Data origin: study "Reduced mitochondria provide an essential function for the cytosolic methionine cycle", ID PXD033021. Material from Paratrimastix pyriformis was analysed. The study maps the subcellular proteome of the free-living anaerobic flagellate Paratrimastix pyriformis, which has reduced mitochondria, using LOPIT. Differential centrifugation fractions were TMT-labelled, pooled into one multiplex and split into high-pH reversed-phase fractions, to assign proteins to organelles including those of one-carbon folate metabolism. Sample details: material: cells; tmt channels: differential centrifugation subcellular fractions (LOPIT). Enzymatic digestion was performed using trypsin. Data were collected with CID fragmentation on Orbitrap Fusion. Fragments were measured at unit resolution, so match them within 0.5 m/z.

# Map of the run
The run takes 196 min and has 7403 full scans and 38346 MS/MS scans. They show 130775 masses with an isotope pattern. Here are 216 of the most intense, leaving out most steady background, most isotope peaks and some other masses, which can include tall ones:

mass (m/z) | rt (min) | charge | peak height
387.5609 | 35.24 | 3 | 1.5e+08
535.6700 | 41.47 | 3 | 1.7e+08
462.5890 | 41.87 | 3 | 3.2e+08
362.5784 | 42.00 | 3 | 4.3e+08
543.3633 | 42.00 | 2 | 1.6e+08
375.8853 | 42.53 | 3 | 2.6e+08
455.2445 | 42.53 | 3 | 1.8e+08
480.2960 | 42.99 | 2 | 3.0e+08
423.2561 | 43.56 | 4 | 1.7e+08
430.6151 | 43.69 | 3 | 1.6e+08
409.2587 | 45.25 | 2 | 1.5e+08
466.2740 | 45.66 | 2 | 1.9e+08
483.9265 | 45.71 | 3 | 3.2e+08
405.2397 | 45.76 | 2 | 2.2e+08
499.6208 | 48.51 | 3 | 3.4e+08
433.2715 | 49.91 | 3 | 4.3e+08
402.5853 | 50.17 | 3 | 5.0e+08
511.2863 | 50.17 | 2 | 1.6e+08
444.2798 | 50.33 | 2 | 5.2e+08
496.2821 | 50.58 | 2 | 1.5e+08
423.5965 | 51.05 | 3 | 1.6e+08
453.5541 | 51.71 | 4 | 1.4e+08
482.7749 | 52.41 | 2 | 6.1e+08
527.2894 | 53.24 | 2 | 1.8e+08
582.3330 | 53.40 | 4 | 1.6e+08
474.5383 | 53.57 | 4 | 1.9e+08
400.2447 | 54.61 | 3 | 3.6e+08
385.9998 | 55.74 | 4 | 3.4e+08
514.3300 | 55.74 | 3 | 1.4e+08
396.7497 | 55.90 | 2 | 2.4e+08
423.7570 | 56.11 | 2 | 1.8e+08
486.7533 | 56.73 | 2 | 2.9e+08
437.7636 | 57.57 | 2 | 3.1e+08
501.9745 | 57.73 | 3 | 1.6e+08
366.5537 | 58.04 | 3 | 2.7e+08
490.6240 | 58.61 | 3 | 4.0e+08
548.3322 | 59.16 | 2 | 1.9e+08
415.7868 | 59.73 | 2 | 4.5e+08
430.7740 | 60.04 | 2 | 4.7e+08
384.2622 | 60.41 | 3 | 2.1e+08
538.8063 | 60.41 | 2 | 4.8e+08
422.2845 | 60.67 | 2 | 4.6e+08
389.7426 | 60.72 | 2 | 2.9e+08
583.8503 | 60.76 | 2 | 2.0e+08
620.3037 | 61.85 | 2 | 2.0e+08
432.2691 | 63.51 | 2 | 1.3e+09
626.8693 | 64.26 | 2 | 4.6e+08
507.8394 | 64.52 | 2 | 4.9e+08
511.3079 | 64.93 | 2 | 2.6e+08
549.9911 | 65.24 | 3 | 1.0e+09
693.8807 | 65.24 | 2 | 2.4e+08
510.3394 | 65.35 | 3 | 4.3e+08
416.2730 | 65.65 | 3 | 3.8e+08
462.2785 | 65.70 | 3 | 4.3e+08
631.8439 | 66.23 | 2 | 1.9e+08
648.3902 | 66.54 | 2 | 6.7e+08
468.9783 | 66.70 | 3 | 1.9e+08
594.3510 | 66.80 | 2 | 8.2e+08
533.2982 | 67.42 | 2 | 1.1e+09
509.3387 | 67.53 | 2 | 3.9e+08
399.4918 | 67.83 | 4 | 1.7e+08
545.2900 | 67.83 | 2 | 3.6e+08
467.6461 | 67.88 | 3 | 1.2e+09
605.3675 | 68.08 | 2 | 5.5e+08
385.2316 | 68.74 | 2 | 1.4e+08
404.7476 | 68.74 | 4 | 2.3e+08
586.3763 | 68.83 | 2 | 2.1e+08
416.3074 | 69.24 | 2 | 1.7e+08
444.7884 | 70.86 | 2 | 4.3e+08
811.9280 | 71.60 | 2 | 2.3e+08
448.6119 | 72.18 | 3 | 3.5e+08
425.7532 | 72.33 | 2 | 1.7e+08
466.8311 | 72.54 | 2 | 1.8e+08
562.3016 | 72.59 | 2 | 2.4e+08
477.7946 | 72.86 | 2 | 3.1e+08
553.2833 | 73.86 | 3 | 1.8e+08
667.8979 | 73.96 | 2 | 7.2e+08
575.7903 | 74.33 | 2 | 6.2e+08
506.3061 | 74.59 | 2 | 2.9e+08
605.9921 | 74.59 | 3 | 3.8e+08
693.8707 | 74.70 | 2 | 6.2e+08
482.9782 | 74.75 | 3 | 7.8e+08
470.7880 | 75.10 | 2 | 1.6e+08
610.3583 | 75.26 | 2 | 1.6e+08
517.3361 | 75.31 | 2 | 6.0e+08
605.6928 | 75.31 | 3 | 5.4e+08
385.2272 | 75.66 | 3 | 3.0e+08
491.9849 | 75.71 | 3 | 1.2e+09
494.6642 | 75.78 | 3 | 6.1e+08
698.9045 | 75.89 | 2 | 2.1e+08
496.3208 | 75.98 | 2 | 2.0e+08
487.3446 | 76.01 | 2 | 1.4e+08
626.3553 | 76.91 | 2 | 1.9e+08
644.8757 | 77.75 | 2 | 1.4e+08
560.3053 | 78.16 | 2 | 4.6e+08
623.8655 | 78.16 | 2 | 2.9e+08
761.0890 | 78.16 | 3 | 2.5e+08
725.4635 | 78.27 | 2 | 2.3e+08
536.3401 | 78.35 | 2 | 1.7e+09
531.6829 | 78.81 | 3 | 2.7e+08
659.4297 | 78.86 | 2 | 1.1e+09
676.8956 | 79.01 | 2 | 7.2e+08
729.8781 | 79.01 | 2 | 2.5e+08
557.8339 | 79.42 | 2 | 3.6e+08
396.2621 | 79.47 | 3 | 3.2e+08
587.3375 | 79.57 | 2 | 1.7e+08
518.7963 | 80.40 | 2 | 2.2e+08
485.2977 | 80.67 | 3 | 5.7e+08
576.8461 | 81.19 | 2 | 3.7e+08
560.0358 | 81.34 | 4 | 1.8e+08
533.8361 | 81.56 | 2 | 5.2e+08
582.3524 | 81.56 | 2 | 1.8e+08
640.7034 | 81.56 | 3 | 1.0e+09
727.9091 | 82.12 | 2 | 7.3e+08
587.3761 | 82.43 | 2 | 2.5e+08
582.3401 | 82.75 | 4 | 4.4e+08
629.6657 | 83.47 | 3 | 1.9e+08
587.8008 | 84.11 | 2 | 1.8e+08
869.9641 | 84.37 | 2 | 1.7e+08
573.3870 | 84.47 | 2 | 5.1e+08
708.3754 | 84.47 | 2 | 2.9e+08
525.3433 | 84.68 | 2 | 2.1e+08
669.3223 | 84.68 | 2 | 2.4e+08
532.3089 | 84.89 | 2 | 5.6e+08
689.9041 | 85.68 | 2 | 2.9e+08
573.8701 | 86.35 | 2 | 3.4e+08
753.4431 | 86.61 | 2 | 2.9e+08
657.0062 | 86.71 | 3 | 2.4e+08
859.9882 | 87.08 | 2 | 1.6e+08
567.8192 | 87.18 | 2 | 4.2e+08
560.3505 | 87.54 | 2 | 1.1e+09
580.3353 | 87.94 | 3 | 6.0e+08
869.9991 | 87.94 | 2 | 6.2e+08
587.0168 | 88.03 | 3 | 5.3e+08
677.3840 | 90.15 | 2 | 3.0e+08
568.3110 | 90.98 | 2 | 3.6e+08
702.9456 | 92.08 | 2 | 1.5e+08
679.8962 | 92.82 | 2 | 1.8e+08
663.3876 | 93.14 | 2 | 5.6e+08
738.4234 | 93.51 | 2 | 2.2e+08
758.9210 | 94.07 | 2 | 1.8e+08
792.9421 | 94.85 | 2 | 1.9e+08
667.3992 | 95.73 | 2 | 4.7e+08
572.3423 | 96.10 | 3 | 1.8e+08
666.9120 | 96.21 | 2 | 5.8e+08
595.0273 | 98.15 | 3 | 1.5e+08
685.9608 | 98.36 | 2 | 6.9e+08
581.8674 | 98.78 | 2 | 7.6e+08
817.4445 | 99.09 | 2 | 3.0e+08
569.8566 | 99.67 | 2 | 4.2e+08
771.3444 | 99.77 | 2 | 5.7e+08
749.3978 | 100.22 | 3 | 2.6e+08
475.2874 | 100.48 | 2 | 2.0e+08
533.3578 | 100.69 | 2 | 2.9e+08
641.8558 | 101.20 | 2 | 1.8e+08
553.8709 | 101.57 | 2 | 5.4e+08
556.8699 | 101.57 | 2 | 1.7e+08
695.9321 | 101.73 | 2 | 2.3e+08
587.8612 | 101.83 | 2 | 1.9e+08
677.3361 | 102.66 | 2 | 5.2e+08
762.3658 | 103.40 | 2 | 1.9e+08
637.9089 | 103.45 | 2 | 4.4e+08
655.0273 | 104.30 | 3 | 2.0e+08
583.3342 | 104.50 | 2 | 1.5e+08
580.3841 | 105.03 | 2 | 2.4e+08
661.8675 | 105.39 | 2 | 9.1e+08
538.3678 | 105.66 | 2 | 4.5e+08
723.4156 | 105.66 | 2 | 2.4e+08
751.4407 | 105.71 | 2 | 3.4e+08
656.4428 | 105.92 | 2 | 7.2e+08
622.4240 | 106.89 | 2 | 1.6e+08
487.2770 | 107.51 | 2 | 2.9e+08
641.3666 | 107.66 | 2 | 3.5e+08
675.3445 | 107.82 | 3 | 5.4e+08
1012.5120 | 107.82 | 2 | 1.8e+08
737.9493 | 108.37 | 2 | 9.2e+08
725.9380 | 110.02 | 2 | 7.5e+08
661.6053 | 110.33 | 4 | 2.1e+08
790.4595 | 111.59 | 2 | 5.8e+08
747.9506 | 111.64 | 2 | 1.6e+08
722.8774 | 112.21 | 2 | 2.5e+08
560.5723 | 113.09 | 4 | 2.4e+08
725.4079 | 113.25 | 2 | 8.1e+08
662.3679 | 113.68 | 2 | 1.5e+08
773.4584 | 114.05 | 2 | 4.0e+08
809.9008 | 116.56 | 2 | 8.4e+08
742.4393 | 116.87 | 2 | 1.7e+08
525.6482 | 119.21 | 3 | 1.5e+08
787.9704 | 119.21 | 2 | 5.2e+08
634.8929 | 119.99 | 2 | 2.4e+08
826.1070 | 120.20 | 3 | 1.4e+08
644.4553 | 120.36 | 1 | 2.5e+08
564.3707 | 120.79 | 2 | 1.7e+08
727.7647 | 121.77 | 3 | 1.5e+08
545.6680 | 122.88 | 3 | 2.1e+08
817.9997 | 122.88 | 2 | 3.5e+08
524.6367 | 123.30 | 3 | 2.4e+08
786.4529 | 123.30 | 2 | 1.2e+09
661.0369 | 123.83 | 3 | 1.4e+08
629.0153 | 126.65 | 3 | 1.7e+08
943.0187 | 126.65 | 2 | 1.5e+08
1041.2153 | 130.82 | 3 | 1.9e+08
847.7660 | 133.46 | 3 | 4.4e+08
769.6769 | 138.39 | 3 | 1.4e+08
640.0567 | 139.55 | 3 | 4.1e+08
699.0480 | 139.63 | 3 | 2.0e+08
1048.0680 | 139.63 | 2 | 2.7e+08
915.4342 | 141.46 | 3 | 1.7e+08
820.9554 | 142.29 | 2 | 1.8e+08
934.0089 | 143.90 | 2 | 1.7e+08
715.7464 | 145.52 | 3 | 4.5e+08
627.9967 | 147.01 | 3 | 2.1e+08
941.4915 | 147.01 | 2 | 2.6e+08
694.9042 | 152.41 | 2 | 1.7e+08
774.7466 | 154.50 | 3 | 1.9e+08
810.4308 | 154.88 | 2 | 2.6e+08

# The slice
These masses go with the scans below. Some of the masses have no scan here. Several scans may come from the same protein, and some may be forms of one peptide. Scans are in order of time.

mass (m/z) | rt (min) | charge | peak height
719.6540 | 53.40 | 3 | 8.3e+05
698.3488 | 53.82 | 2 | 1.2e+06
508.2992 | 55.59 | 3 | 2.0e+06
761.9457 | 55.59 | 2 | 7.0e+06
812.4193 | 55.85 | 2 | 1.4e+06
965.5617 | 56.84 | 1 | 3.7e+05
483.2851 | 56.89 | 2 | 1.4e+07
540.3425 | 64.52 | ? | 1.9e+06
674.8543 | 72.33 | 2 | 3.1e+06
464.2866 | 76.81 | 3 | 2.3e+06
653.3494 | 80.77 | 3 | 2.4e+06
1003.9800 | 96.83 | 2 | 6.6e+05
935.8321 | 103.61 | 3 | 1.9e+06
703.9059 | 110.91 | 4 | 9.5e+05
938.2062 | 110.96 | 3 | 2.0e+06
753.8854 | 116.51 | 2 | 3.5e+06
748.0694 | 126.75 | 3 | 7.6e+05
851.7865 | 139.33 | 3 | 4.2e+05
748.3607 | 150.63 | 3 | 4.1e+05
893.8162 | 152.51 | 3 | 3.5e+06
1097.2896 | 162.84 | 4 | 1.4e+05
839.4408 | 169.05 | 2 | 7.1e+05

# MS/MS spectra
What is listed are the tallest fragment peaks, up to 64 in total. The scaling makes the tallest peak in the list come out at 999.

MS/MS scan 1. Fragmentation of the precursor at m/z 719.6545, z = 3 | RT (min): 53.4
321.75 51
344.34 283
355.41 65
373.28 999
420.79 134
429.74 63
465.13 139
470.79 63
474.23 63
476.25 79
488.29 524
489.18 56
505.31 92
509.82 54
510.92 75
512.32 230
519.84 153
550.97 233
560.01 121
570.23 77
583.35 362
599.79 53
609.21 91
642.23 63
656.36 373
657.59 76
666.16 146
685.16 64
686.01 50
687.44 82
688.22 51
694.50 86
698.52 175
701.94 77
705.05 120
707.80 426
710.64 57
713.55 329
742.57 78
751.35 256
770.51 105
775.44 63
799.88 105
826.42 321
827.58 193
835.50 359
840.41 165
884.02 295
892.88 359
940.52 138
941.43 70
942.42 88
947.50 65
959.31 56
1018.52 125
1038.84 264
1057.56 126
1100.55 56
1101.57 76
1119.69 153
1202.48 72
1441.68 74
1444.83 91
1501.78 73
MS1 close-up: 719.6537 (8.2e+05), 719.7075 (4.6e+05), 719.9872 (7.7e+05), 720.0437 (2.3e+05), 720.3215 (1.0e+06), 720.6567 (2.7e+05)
Interpretation: [TMT6plex]-NPAADQNC[Carbamidomethyl]DDGGGPADPTR
Reliability: high, 99%
Fragment ions:
344.34: b1+
373.28: y3+
470.79: b7++
488.29: y4+
489.18: y4+ iso1
512.32: b3+
550.97: b8++
583.35: b4+
609.21: y12++
656.36: y6+
666.16: b10++ or y13++
694.50: b11++
698.52: b5+
713.55: y7+
742.57: b13-H2O++
751.35: b13++
770.51: y8+
799.88: b14++
826.42: b6+ or b15-H2O++
835.50: b15++
884.02: b16-H2O++
892.88: b16++
940.52: b7+
942.42: y10+
1057.56: y11+
1100.55: b8+
1441.68: y14-H2O+
1501.78: b13+

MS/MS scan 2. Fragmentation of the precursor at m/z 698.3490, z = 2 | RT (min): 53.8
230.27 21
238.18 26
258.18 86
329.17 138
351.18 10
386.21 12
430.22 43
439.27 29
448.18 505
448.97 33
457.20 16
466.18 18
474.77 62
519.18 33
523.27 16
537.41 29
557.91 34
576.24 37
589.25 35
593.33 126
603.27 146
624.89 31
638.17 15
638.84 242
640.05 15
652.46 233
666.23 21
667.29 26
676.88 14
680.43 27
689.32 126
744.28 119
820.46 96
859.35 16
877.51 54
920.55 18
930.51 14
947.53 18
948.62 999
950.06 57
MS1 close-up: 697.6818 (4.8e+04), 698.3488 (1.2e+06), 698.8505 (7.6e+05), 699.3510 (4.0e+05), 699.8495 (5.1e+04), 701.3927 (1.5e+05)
Interpretation: [TMT6plex]-HVADPAGAPC[Carbamidomethyl]AT
Reliability: high, 99%
Fragment ions:
351.18: y3+
430.22: y4-H2O+
439.27: b7++
448.18: y4+
474.77: b8++
519.18: y5+
537.41: b3+
576.24: y6+
603.27: b10++
638.84: b11++
652.46: b4+
689.32: p-H2O++
744.28: y8+
820.46: b6+
877.51: b7+
948.62: b8+

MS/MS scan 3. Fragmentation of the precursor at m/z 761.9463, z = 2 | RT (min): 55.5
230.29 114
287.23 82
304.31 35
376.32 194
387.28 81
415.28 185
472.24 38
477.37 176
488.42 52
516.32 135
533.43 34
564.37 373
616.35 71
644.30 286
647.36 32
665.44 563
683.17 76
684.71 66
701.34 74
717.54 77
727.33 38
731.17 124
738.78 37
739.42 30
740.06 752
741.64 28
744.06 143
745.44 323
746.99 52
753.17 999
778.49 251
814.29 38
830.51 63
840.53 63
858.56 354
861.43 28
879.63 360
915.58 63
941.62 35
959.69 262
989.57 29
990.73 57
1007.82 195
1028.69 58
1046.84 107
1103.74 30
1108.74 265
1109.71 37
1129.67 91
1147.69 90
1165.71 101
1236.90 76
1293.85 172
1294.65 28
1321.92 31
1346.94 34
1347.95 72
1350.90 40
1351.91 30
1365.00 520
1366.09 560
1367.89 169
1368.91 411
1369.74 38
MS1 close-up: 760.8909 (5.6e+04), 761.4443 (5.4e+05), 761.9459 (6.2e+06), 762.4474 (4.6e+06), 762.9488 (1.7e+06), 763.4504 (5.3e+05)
Interpretation: [TMT6plex]-GQTQTLTSTK[TMT6plex]
Reliability: high, 99%
Fragment ions:
287.23: b1+
376.32: y1+
387.28: a2+
415.28: b2+
477.37: y2+
488.42: a3+
516.32: b3+
564.37: y3+
616.35: a4+
644.30: b4+
647.36: y4-H2O+
665.44: y4+
717.54: a5+
745.44: b5+
753.17: p-H2O++
778.49: y5+
830.51: a6+
840.53: b6-H2O+
858.56: b6+
879.63: y6+
941.62: b7-H2O+
959.69: b7+
989.57: y7-H2O+
1007.82: y7+
1028.69: b8-H2O+
1108.74: y8+
1109.71: y8+ iso1
1129.67: b9-H2O+
1147.69: b9+

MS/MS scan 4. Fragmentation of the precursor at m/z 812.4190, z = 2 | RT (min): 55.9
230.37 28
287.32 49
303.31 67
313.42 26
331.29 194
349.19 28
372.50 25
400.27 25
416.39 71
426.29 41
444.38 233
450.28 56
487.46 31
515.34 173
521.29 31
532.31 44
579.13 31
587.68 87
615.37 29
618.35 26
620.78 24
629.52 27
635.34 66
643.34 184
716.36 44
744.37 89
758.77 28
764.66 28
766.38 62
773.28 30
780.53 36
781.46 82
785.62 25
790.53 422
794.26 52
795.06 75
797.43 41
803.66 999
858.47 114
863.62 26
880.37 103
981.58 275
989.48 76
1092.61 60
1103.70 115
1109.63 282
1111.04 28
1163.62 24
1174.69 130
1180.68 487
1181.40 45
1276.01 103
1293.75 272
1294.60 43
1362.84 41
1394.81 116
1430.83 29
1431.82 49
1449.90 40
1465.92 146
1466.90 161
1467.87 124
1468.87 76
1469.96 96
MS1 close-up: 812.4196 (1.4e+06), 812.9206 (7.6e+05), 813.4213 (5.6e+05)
Interpretation: [TMT6plex]-TIAQTNMNATSSR
Reliability: high, 99%
Fragment ions:
303.31: a1+
331.29: b1+
349.19: y3+
416.39: a2+
426.29: b2-H2O+
444.38: b2+
450.28: y4+
487.46: a3+
515.34: b3+
521.29: y5+
615.37: a4+
618.35: y6-NH3+
635.34: y6+
643.34: b4+
744.37: b5+
766.38: y7+
803.66: p-H2O++
858.47: b6+
880.37: y8+
981.58: y9+
989.48: b7+
1092.61: y10-NH3+
1103.70: b8+
1109.63: y10+
1163.62: y11-NH3+
1174.69: b9+
1180.68: y11+
1293.75: y12+
1294.60: y12+ iso1
1362.84: b11+
1431.82: b12-H2O+
1449.90: b12+

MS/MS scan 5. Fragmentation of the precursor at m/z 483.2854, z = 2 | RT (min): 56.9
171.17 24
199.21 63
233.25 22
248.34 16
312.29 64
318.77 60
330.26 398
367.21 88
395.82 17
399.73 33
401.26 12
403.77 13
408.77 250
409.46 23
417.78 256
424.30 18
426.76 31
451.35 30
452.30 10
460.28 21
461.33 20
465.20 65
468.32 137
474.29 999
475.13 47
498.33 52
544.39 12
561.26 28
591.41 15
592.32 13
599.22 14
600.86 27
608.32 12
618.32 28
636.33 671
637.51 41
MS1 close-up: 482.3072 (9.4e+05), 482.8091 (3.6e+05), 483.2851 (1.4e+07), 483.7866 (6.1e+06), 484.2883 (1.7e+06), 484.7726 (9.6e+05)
Interpretation: [TMT6plex]-HTPAPTL
Reliability: high, 99%
Fragment ions:
233.25: y2+
312.29: y3-H2O+
330.26: y3+
367.21: b1+
408.77: b6-H2O++
417.78: b6++
468.32: b2+
474.29: p-H2O++
498.33: y5+
618.32: b4-H2O+
636.33: b4+
637.51: b4+ iso1

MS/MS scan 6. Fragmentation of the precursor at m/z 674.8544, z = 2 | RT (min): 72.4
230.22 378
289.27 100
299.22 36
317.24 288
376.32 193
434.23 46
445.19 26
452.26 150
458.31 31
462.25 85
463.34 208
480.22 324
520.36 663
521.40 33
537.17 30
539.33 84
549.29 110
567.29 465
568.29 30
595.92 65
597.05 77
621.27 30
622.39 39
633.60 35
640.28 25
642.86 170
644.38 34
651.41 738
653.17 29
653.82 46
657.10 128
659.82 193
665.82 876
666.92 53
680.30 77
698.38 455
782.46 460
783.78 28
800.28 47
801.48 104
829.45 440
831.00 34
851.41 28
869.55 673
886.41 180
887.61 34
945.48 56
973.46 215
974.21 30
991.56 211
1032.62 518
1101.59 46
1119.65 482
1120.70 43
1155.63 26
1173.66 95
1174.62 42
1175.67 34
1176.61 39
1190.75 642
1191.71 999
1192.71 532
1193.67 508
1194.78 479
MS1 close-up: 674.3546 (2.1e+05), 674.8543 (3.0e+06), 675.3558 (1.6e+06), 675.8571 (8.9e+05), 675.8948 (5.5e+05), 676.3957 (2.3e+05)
Interpretation: [TMT6plex]-SYSMMGSK[TMT6plex]
Reliability: high, 99%
Fragment ions:
289.27: a1+
317.24: b1+
376.32: y1+
452.26: a2+
462.25: b2-H2O+
463.34: y2+
480.22: b2+
520.36: y3+
521.40: y3+ iso1
539.33: a3+
549.29: b3-H2O+
567.29: b3+
568.29: b3+ iso1
651.41: y4+
665.82: p-H2O++
680.30: b4-H2O+
698.38: b4+
782.46: y5+
801.48: a5+
829.45: b5+
851.41: y6-H2O+
869.55: y6+
886.41: b6+
887.61: b6+ iso1
945.48: a7+
973.46: b7+
1032.62: y7+

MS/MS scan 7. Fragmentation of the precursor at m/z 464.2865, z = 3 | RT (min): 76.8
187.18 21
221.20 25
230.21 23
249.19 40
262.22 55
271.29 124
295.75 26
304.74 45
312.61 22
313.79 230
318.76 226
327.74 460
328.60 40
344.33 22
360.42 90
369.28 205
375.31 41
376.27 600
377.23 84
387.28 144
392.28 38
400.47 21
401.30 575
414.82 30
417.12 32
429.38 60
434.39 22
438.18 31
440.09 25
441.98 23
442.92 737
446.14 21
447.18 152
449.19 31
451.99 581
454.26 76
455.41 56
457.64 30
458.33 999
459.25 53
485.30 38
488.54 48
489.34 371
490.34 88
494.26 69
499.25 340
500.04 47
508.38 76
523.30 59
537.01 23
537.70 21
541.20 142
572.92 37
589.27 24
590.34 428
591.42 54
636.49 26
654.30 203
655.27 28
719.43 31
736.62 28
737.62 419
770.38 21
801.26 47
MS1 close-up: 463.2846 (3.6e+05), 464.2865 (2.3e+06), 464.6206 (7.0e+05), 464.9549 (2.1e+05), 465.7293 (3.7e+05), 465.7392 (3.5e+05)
Interpretation: [TMT6plex]-SHSIFTIK[TMT6plex]
Reliability: high, 99%
Fragment ions:
271.29: b3++
318.76: b4-H2O++
327.74: b4++
360.42: y4-H2O++
369.28: y4++
376.27: y1+
377.23: y1+ iso1
401.30: b5++
442.92: b6-H2O++
451.99: b6++
454.26: b2+
458.33: p-H2O+++
489.34: y2+
490.34: y2+ iso1
499.25: b7-H2O++
523.30: b3-H2O+
541.20: b3+
590.34: y3+
591.42: y3+ iso1
654.30: b4+
655.27: b4+ iso1
737.62: y4+

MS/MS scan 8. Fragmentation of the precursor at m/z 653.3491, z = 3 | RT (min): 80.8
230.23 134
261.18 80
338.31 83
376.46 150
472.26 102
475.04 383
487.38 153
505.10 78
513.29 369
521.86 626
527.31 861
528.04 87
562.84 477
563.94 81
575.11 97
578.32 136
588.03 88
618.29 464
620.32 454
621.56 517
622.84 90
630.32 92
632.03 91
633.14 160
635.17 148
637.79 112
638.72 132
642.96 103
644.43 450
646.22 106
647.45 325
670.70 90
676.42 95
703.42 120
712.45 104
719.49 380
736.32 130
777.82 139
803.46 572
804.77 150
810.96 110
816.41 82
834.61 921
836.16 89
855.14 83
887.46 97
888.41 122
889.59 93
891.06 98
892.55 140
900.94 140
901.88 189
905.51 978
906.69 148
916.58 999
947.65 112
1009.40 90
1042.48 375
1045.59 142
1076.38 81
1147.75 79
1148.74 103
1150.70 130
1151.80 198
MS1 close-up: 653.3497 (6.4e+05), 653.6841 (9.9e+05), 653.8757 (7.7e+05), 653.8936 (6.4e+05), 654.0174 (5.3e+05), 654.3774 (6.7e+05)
Interpretation: [TMT6plex]-GTVMGQLHADTTLAASR
Reliability: high, 99%
Fragment ions:
487.38: b3+
521.86: y10++
527.31: b8++
562.84: b9++
578.32: y11++
618.29: b4+ or y6+
620.32: b10++
647.45: p-H2O+++
670.70: y13++ or b11++
712.45: b12-H2O++
719.49: y7+
736.32: y14++
803.46: b6+
816.41: y8-H2O+
834.61: y8+
887.46: y9-H2O+
892.55: b16++
905.51: y9+
906.69: y9+ iso1
916.58: b7+
1042.48: y10+

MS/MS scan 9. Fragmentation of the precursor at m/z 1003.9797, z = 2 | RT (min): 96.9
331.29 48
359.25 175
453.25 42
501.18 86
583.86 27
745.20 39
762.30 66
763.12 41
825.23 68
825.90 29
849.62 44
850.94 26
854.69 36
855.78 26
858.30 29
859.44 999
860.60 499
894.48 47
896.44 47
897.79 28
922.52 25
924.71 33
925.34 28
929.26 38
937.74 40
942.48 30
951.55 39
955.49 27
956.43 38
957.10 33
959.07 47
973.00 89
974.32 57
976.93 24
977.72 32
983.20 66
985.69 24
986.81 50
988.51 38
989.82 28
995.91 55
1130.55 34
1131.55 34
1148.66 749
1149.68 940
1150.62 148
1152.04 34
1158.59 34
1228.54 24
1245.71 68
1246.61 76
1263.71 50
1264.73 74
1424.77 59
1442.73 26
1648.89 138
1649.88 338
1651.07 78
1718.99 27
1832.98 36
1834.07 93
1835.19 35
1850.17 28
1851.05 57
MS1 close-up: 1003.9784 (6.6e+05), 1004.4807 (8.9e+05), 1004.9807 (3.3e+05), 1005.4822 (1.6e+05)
Interpretation: [TMT6plex]-EPQC[Carbamidomethyl]DPMASPVLYDR
Reliability: high, 99%
Fragment ions:
331.29: a1+
359.25: b1+
453.25: y3+
849.62: y7+
859.44: b5+
860.60: b5+ iso1
956.43: b6+
1131.55: y10-NH3+
1148.66: y10+
1158.59: b8+
1228.54: b9-NH3+
1246.61: y11-NH3+
1263.71: y11+
1424.77: b11-NH3+
1648.89: y14+
1832.98: b14+

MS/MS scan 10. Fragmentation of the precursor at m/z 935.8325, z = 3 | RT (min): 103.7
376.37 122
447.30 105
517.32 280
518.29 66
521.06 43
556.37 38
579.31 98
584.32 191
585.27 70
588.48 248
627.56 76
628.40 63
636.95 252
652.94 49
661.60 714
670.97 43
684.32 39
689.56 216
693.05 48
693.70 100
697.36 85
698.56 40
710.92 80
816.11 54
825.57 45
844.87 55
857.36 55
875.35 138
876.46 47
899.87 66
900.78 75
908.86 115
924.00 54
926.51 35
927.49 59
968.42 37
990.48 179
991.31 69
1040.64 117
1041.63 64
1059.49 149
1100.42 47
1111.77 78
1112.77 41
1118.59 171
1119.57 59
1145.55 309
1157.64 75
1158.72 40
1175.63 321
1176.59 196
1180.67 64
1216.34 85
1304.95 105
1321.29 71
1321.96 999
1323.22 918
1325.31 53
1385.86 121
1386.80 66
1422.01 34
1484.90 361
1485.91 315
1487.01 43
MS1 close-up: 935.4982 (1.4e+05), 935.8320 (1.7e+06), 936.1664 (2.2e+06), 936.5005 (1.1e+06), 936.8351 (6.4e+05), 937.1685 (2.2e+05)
Interpretation: [TMT6plex]-TAN[Deamidated]GDGEDQGPLVPLANTQLHAK[TMT6plex]
Reliability: fairly high, 95%
Fragment ions:
376.37: y1+
447.30: y2+
517.32: b3+
518.29: b3+ iso1
521.06: y7++
584.32: y3+
585.27: y3+ iso1
588.48: b10++
636.95: b11++
661.60: y10++
689.56: b5+
693.70: b12++
697.36: y4+
710.92: y11++
816.11: y13++
825.57: y5+
844.87: y14++
875.35: b7+
876.46: b7+ iso1
908.86: y15++
926.51: y6+
990.48: b8+
1040.64: y7+
1041.63: y7+ iso1
1059.49: y18++
1118.59: b9+
1119.57: b9+ iso1
1145.55: y20++
1157.64: b10-H2O+
1158.72: b10-H2O+ iso1
1175.63: b10+
1176.59: b10+ iso1
1304.95: y10-NH3+
1321.96: y10+
1385.86: b12+
1386.80: b12+ iso1
1484.90: b13+
1485.91: b13+ iso1

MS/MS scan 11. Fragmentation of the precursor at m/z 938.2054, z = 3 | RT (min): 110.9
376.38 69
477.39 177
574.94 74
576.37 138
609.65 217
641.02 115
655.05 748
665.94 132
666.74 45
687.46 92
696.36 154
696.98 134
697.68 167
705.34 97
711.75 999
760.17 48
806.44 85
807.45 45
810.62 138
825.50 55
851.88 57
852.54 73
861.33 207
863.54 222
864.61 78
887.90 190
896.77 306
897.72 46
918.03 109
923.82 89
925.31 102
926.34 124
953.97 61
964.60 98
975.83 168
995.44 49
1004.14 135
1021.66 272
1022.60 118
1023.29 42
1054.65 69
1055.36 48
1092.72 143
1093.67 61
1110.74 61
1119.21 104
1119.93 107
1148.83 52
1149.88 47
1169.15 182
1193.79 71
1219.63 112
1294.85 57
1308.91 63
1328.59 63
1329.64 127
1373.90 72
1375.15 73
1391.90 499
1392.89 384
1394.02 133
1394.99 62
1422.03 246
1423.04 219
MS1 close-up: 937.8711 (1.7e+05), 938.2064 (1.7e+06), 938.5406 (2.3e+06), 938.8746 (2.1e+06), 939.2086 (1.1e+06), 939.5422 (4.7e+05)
Interpretation: [TMT6plex]-LTRPGAPLIC[Carbamidomethyl]IPTTAGTGTEVTK[TMT6plex]
Reliability: high, 99%
Fragment ions:
376.38: y1+
477.39: y2+
574.94: b9++
576.37: y3+
655.05: b10++
687.46: y4-H2O+ or y12-H2O++
696.36: y12++
697.68: b4+
705.34: y4+
711.75: b11++
760.17: b12++
806.44: y5+
807.45: y5+ iso1
810.62: b13++
825.50: b6+
861.33: b14++
863.54: y6+
864.61: y6+ iso1
896.77: b15++
925.31: b16++
964.60: y7+
975.83: b17++
1004.14: b18++
1021.66: y8+
1022.60: y8+ iso1
1054.65: b19++
1092.72: y9+
1093.67: y9+ iso1
1119.21: b20++
1148.83: b9+
1149.88: b9+ iso1
1193.79: y10+
1219.63: b22++
1294.85: y11+
1308.91: b10+
1373.90: y12-H2O+
1391.90: y12+
1392.89: y12+ iso1
1422.03: b11+
1423.04: b11+ iso1

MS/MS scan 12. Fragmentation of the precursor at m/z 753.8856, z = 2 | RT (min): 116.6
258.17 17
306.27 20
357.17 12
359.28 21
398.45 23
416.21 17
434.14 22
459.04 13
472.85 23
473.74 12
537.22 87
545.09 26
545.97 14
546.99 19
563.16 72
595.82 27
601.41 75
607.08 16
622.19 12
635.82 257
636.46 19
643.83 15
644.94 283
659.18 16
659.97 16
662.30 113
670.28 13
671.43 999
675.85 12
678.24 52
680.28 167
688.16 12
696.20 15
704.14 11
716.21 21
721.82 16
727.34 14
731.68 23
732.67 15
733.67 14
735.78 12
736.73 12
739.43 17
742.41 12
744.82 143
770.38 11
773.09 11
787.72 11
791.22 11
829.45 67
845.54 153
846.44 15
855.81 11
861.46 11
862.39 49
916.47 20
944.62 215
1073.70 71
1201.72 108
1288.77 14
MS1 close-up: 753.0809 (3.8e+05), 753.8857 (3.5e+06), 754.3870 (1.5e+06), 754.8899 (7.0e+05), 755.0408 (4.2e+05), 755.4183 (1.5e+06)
Interpretation: [TMT6plex]-GATWSIVEQSAE
Reliability: high, 99%
Fragment ions:
306.27: y3+
434.14: y4+
545.09: y5-H2O+
563.16: y5+
662.30: y6+
744.82: p-H2O++
845.54: b6+
846.44: b6+ iso1
862.39: y8+
944.62: b7+
1073.70: b8+
1201.72: b9+

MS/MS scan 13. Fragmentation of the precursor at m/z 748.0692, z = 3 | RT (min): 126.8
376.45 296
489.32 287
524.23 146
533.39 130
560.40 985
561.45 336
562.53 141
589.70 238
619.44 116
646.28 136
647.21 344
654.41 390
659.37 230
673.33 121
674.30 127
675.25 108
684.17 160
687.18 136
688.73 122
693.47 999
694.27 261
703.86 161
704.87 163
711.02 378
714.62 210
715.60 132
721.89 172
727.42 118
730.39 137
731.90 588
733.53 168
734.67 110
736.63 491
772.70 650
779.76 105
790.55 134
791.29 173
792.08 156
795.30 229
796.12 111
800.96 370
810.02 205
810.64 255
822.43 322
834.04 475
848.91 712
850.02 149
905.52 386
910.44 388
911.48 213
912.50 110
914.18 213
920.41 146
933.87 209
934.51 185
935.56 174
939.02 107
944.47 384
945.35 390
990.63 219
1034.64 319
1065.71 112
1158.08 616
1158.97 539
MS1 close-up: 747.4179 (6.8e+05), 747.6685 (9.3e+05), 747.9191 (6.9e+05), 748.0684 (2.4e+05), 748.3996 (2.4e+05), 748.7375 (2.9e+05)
Interpretation: [TMT6plex]-TISVNASYLEIYNEQIR
Reliability: fairly high, 85%
Lower-ranked matches: something unlisted - very low, 15%
Fragment ions:
589.70: y9++ or b9++
654.41: b10++
659.37: y5+
711.02: b11++
714.62: y11++
727.42: b5-NH3+
822.43: y6+
914.18: b14++
1034.64: b16++
1065.71: b8+

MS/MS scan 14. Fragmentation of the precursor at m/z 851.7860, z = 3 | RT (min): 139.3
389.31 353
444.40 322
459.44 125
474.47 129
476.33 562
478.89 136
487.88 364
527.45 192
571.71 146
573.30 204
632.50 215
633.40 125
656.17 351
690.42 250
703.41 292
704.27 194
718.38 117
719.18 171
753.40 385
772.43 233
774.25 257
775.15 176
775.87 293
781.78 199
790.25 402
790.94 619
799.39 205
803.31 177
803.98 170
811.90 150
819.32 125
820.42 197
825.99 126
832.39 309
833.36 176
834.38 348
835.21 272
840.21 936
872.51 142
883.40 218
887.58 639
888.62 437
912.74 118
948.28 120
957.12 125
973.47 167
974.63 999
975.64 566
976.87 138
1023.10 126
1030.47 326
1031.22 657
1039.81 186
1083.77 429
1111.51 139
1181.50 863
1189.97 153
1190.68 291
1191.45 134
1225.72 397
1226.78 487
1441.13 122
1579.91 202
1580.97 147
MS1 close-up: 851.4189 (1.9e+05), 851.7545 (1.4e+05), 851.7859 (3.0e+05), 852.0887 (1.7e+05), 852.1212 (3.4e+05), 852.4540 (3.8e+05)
Interpretation: [TMT6plex]-TAMVAALSPASVNYEETLSTLR
Reliability: high, 99%
Fragment ions:
389.31: y3+
476.33: y4+
632.50: b4+
656.17: b12-H2O++
690.42: y6+
703.41: b5+
790.25: y14++
834.38: y15++
887.58: b7+
888.62: b7+ iso1
974.63: b8+
975.64: b8+ iso1
1039.81: b18++
1111.51: y9+
1225.72: y10+
1579.91: y14+
1580.97: y14+ iso1

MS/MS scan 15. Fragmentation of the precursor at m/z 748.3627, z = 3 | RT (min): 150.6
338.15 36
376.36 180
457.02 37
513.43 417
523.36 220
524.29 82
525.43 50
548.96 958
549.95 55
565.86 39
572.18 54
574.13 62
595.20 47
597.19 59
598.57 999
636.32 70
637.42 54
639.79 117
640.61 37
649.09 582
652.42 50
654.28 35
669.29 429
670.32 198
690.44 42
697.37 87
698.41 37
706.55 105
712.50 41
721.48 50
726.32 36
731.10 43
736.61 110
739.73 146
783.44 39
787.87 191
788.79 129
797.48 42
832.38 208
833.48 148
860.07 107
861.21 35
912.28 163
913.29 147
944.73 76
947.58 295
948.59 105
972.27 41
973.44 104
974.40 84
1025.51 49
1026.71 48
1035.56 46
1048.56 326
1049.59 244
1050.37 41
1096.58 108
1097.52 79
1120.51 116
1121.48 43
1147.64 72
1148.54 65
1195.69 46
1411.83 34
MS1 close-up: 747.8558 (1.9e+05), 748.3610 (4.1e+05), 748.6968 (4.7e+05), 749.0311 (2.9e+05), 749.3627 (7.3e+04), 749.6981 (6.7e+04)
Interpretation: [TMT6plex]-SFMMADLAVTDYPSFYR
Reliability: high, 99%
Fragment ions:
338.15: y2+
513.43: b7++
548.96: b8++
572.18: y4+
595.20: b3+
598.57: b9++
639.79: b10-H2O++
649.09: b10++
669.29: y5+
670.32: y5+ iso1
697.37: b11-H2O++
706.55: b11++
726.32: b4+
787.87: b12++
797.48: b5+
832.38: y6+
912.28: b6+
947.58: y7+
948.59: y7+ iso1
1025.51: b7+
1048.56: y8+
1049.59: y8+ iso1
1096.58: b8+
1097.52: b8+ iso1
1147.64: y9+
1148.54: y9+ iso1
1195.69: b9+
1411.83: b11+

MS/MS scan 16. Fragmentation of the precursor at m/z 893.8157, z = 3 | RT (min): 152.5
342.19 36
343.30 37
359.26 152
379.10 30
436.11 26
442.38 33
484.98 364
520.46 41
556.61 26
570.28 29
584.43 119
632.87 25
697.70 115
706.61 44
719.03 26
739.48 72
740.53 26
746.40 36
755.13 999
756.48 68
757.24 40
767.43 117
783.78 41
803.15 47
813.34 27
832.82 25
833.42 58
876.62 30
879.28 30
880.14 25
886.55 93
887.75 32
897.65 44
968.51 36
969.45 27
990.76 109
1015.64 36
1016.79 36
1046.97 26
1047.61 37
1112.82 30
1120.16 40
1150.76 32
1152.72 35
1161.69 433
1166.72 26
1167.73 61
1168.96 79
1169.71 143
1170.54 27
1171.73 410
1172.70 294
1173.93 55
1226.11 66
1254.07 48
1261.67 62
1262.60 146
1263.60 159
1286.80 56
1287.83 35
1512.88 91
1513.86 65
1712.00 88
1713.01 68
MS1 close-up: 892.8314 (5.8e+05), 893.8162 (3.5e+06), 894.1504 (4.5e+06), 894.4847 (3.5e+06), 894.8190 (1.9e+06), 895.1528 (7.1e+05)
Interpretation: [TMT6plex]-IVTGRPDAQPEDGVEWILDLAR
Reliability: high, 99%
Fragment ions:
343.30: b1+
359.26: y3+
442.38: b2+
484.98: b7++
520.46: b8++
584.43: b9++
697.70: b11++
739.48: b5-NH3+
740.53: b5-NH3+ iso1
755.13: b12++
756.48: b5+
886.55: y7+
887.75: y7+ iso1
897.65: b15++
968.51: b7+
969.45: b7+ iso1
990.76: b16++
1015.64: y8+
1150.76: b9-NH3+
1167.73: b9+
1171.73: y10+
1172.70: y10+ iso1
1286.80: y11+
1287.83: y11+ iso1
1512.88: y13+
1513.86: y13+ iso1
1712.00: y15+
1713.01: y15+ iso1

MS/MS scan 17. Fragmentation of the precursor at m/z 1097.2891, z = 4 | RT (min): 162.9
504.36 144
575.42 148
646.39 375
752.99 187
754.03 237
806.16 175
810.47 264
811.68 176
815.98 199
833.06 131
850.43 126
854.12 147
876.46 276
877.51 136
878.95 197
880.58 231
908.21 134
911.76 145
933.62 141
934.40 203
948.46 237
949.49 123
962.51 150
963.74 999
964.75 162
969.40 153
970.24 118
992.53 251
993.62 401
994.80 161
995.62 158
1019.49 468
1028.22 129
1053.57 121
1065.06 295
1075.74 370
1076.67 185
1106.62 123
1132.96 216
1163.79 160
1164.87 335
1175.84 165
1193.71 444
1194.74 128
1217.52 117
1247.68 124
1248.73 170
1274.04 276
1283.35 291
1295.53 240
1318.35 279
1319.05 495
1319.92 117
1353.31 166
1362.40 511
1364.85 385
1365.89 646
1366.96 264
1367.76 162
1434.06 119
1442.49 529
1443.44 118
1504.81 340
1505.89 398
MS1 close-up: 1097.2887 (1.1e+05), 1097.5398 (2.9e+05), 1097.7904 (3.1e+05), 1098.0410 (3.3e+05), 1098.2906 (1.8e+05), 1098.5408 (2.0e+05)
Interpretation: [TMT6plex]-HVADPAGAPC[Carbamidomethyl]ATELSAC[Carbamidomethyl]VLLSTLASC[Carbamidomethyl]PDVSTEMVAADTLR
Reliability: fairly high, 90%
Fragment ions:
504.36: y4+
575.42: y5+
646.39: y6+
752.99: y14++
754.03: b13++
810.47: b14++
833.06: y15++
854.12: b15++
876.46: y8+
948.46: b8+
949.49: b8+ iso1
969.40: b17++
1075.74: b19++
1106.62: y10+
1175.84: y22++ or b21++
1193.71: y11+
1194.74: y11+ iso1
1318.35: b24++
1504.81: y14+

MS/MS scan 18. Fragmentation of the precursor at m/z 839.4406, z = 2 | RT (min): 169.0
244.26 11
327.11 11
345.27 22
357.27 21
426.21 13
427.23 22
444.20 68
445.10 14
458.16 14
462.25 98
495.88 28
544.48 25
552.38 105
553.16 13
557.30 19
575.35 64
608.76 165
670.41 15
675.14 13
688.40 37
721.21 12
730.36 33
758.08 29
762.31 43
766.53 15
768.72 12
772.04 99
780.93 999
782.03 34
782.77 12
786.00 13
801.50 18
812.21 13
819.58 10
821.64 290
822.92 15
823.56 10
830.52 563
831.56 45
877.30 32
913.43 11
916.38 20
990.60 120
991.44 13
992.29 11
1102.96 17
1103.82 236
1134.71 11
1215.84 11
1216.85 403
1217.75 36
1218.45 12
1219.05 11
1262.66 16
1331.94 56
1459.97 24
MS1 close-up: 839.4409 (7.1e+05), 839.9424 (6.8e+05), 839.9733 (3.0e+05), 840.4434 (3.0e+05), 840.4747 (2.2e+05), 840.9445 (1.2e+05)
Interpretation: [TMT6plex]-WQSMDLLIDQTV
Reliability: high, 99%
Fragment ions:
444.20: y4-H2O+
445.10: y4-H2O+ iso1
462.25: y4+
544.48: b2+
575.35: y5+
688.40: y6+
762.31: b4+
830.52: p-H2O++
877.30: b5+
990.60: b6+
991.44: b6+ iso1
1103.82: b7+
1216.85: b8+
1217.75: b8+ iso1
1331.94: b9+
1459.97: b10+

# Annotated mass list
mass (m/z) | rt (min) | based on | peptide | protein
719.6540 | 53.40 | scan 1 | [TMT6plex]-NPAADQNC[Carbamidomethyl]DDGGGPADPTR | CUB domain-containing protein (A0ABQ8UGP8)
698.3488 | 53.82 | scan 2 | [TMT6plex]-HVADPAGAPC[Carbamidomethyl]AT | CUB domain-containing protein (A0ABQ8UGP8)
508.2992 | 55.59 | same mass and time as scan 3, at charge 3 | [TMT6plex]-GQTQTLTSTK[TMT6plex] | CUB domain-containing protein (A0ABQ8UGP8)
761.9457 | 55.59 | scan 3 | [TMT6plex]-GQTQTLTSTK[TMT6plex] | CUB domain-containing protein (A0ABQ8UGP8)
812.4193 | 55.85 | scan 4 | [TMT6plex]-TIAQTNMNATSSR | Kinesin-like protein (A0ABQ8UK85)
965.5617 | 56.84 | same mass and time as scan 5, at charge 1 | [TMT6plex]-HTPAPTL | CUB domain-containing protein (A0ABQ8UGP8)
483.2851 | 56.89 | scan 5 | [TMT6plex]-HTPAPTL | CUB domain-containing protein (A0ABQ8UGP8)
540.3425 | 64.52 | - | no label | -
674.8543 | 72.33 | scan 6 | [TMT6plex]-SYSMMGSK[TMT6plex] | Kinesin-like protein (A0ABQ8UK85)
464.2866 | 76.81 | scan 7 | [TMT6plex]-SHSIFTIK[TMT6plex] | Kinesin-like protein (A0ABQ8UK85)
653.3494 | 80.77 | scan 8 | [TMT6plex]-GTVMGQLHADTTLAASR | CUB domain-containing protein (A0ABQ8UGP8)
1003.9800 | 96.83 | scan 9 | [TMT6plex]-EPQC[Carbamidomethyl]DPMASPVLYDR | a variant or close relative of CUB domain-containing protein (A0ABQ8UGP8)
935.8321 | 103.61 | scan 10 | [TMT6plex]-TAN[Deamidated]GDGEDQGPLVPLANTQLHAK[TMT6plex] | CUB domain-containing protein (A0ABQ8UGP8)
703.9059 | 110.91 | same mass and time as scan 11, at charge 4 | [TMT6plex]-LTRPGAPLIC[Carbamidomethyl]IPTTAGTGTEVTK[TMT6plex] | Alcohol dehydrogenase (A0ABQ8UKW2)
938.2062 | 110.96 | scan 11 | [TMT6plex]-LTRPGAPLIC[Carbamidomethyl]IPTTAGTGTEVTK[TMT6plex] | Alcohol dehydrogenase (A0ABQ8UKW2)
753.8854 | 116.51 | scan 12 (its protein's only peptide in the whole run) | [TMT6plex]-GATWSIVEQSAE | SPRY domain-containing protein (A0ABQ8UUN5) (rests on one peptide)
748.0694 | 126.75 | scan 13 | [TMT6plex]-TISVNASYLEIYNEQIR | Kinesin-like protein (A0ABQ8UK85)
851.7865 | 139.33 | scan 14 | [TMT6plex]-TAMVAALSPASVNYEETLSTLR | Kinesin-like protein (A0ABQ8UK85)
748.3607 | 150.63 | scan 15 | [TMT6plex]-SFMMADLAVTDYPSFYR | CUB domain-containing protein (A0ABQ8UGP8)
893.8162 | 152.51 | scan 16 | [TMT6plex]-IVTGRPDAQPEDGVEWILDLAR | Alcohol dehydrogenase (A0ABQ8UKW2)
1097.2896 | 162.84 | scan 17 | [TMT6plex]-HVADPAGAPC[Carbamidomethyl]ATELSAC[Carbamidomethyl]VLLSTLASC[Carbamidomethyl]PDVSTEMVAADTLR | a variant or close relative of CUB domain-containing protein (A0ABQ8UGP8)
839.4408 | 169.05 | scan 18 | [TMT6plex]-WQSMDLLIDQTV | CUB domain-containing protein (A0ABQ8UGP8)

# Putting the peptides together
- Scans 1, 2, 3, 5, 8, 9, 10, 15, 17 and 18: 10 peptides of CUB domain-containing protein (PAPYR_7798, A0ABQ8UGP8) or of its close relatives.
- Scans 4, 6, 7, 13 and 14: 5 peptides of Kinesin-like protein (PAPYR_7349, A0ABQ8UK85). These scans cover residues 119-126, 153-169, 222-242 and 339-360 of its 381 residues.
- Scans 11 and 16: 2 peptides of Alcohol dehydrogenase (PAPYR_3898, A0ABQ8UKW2). These scans cover residues 125-147 and 359-380 of its 433 residues.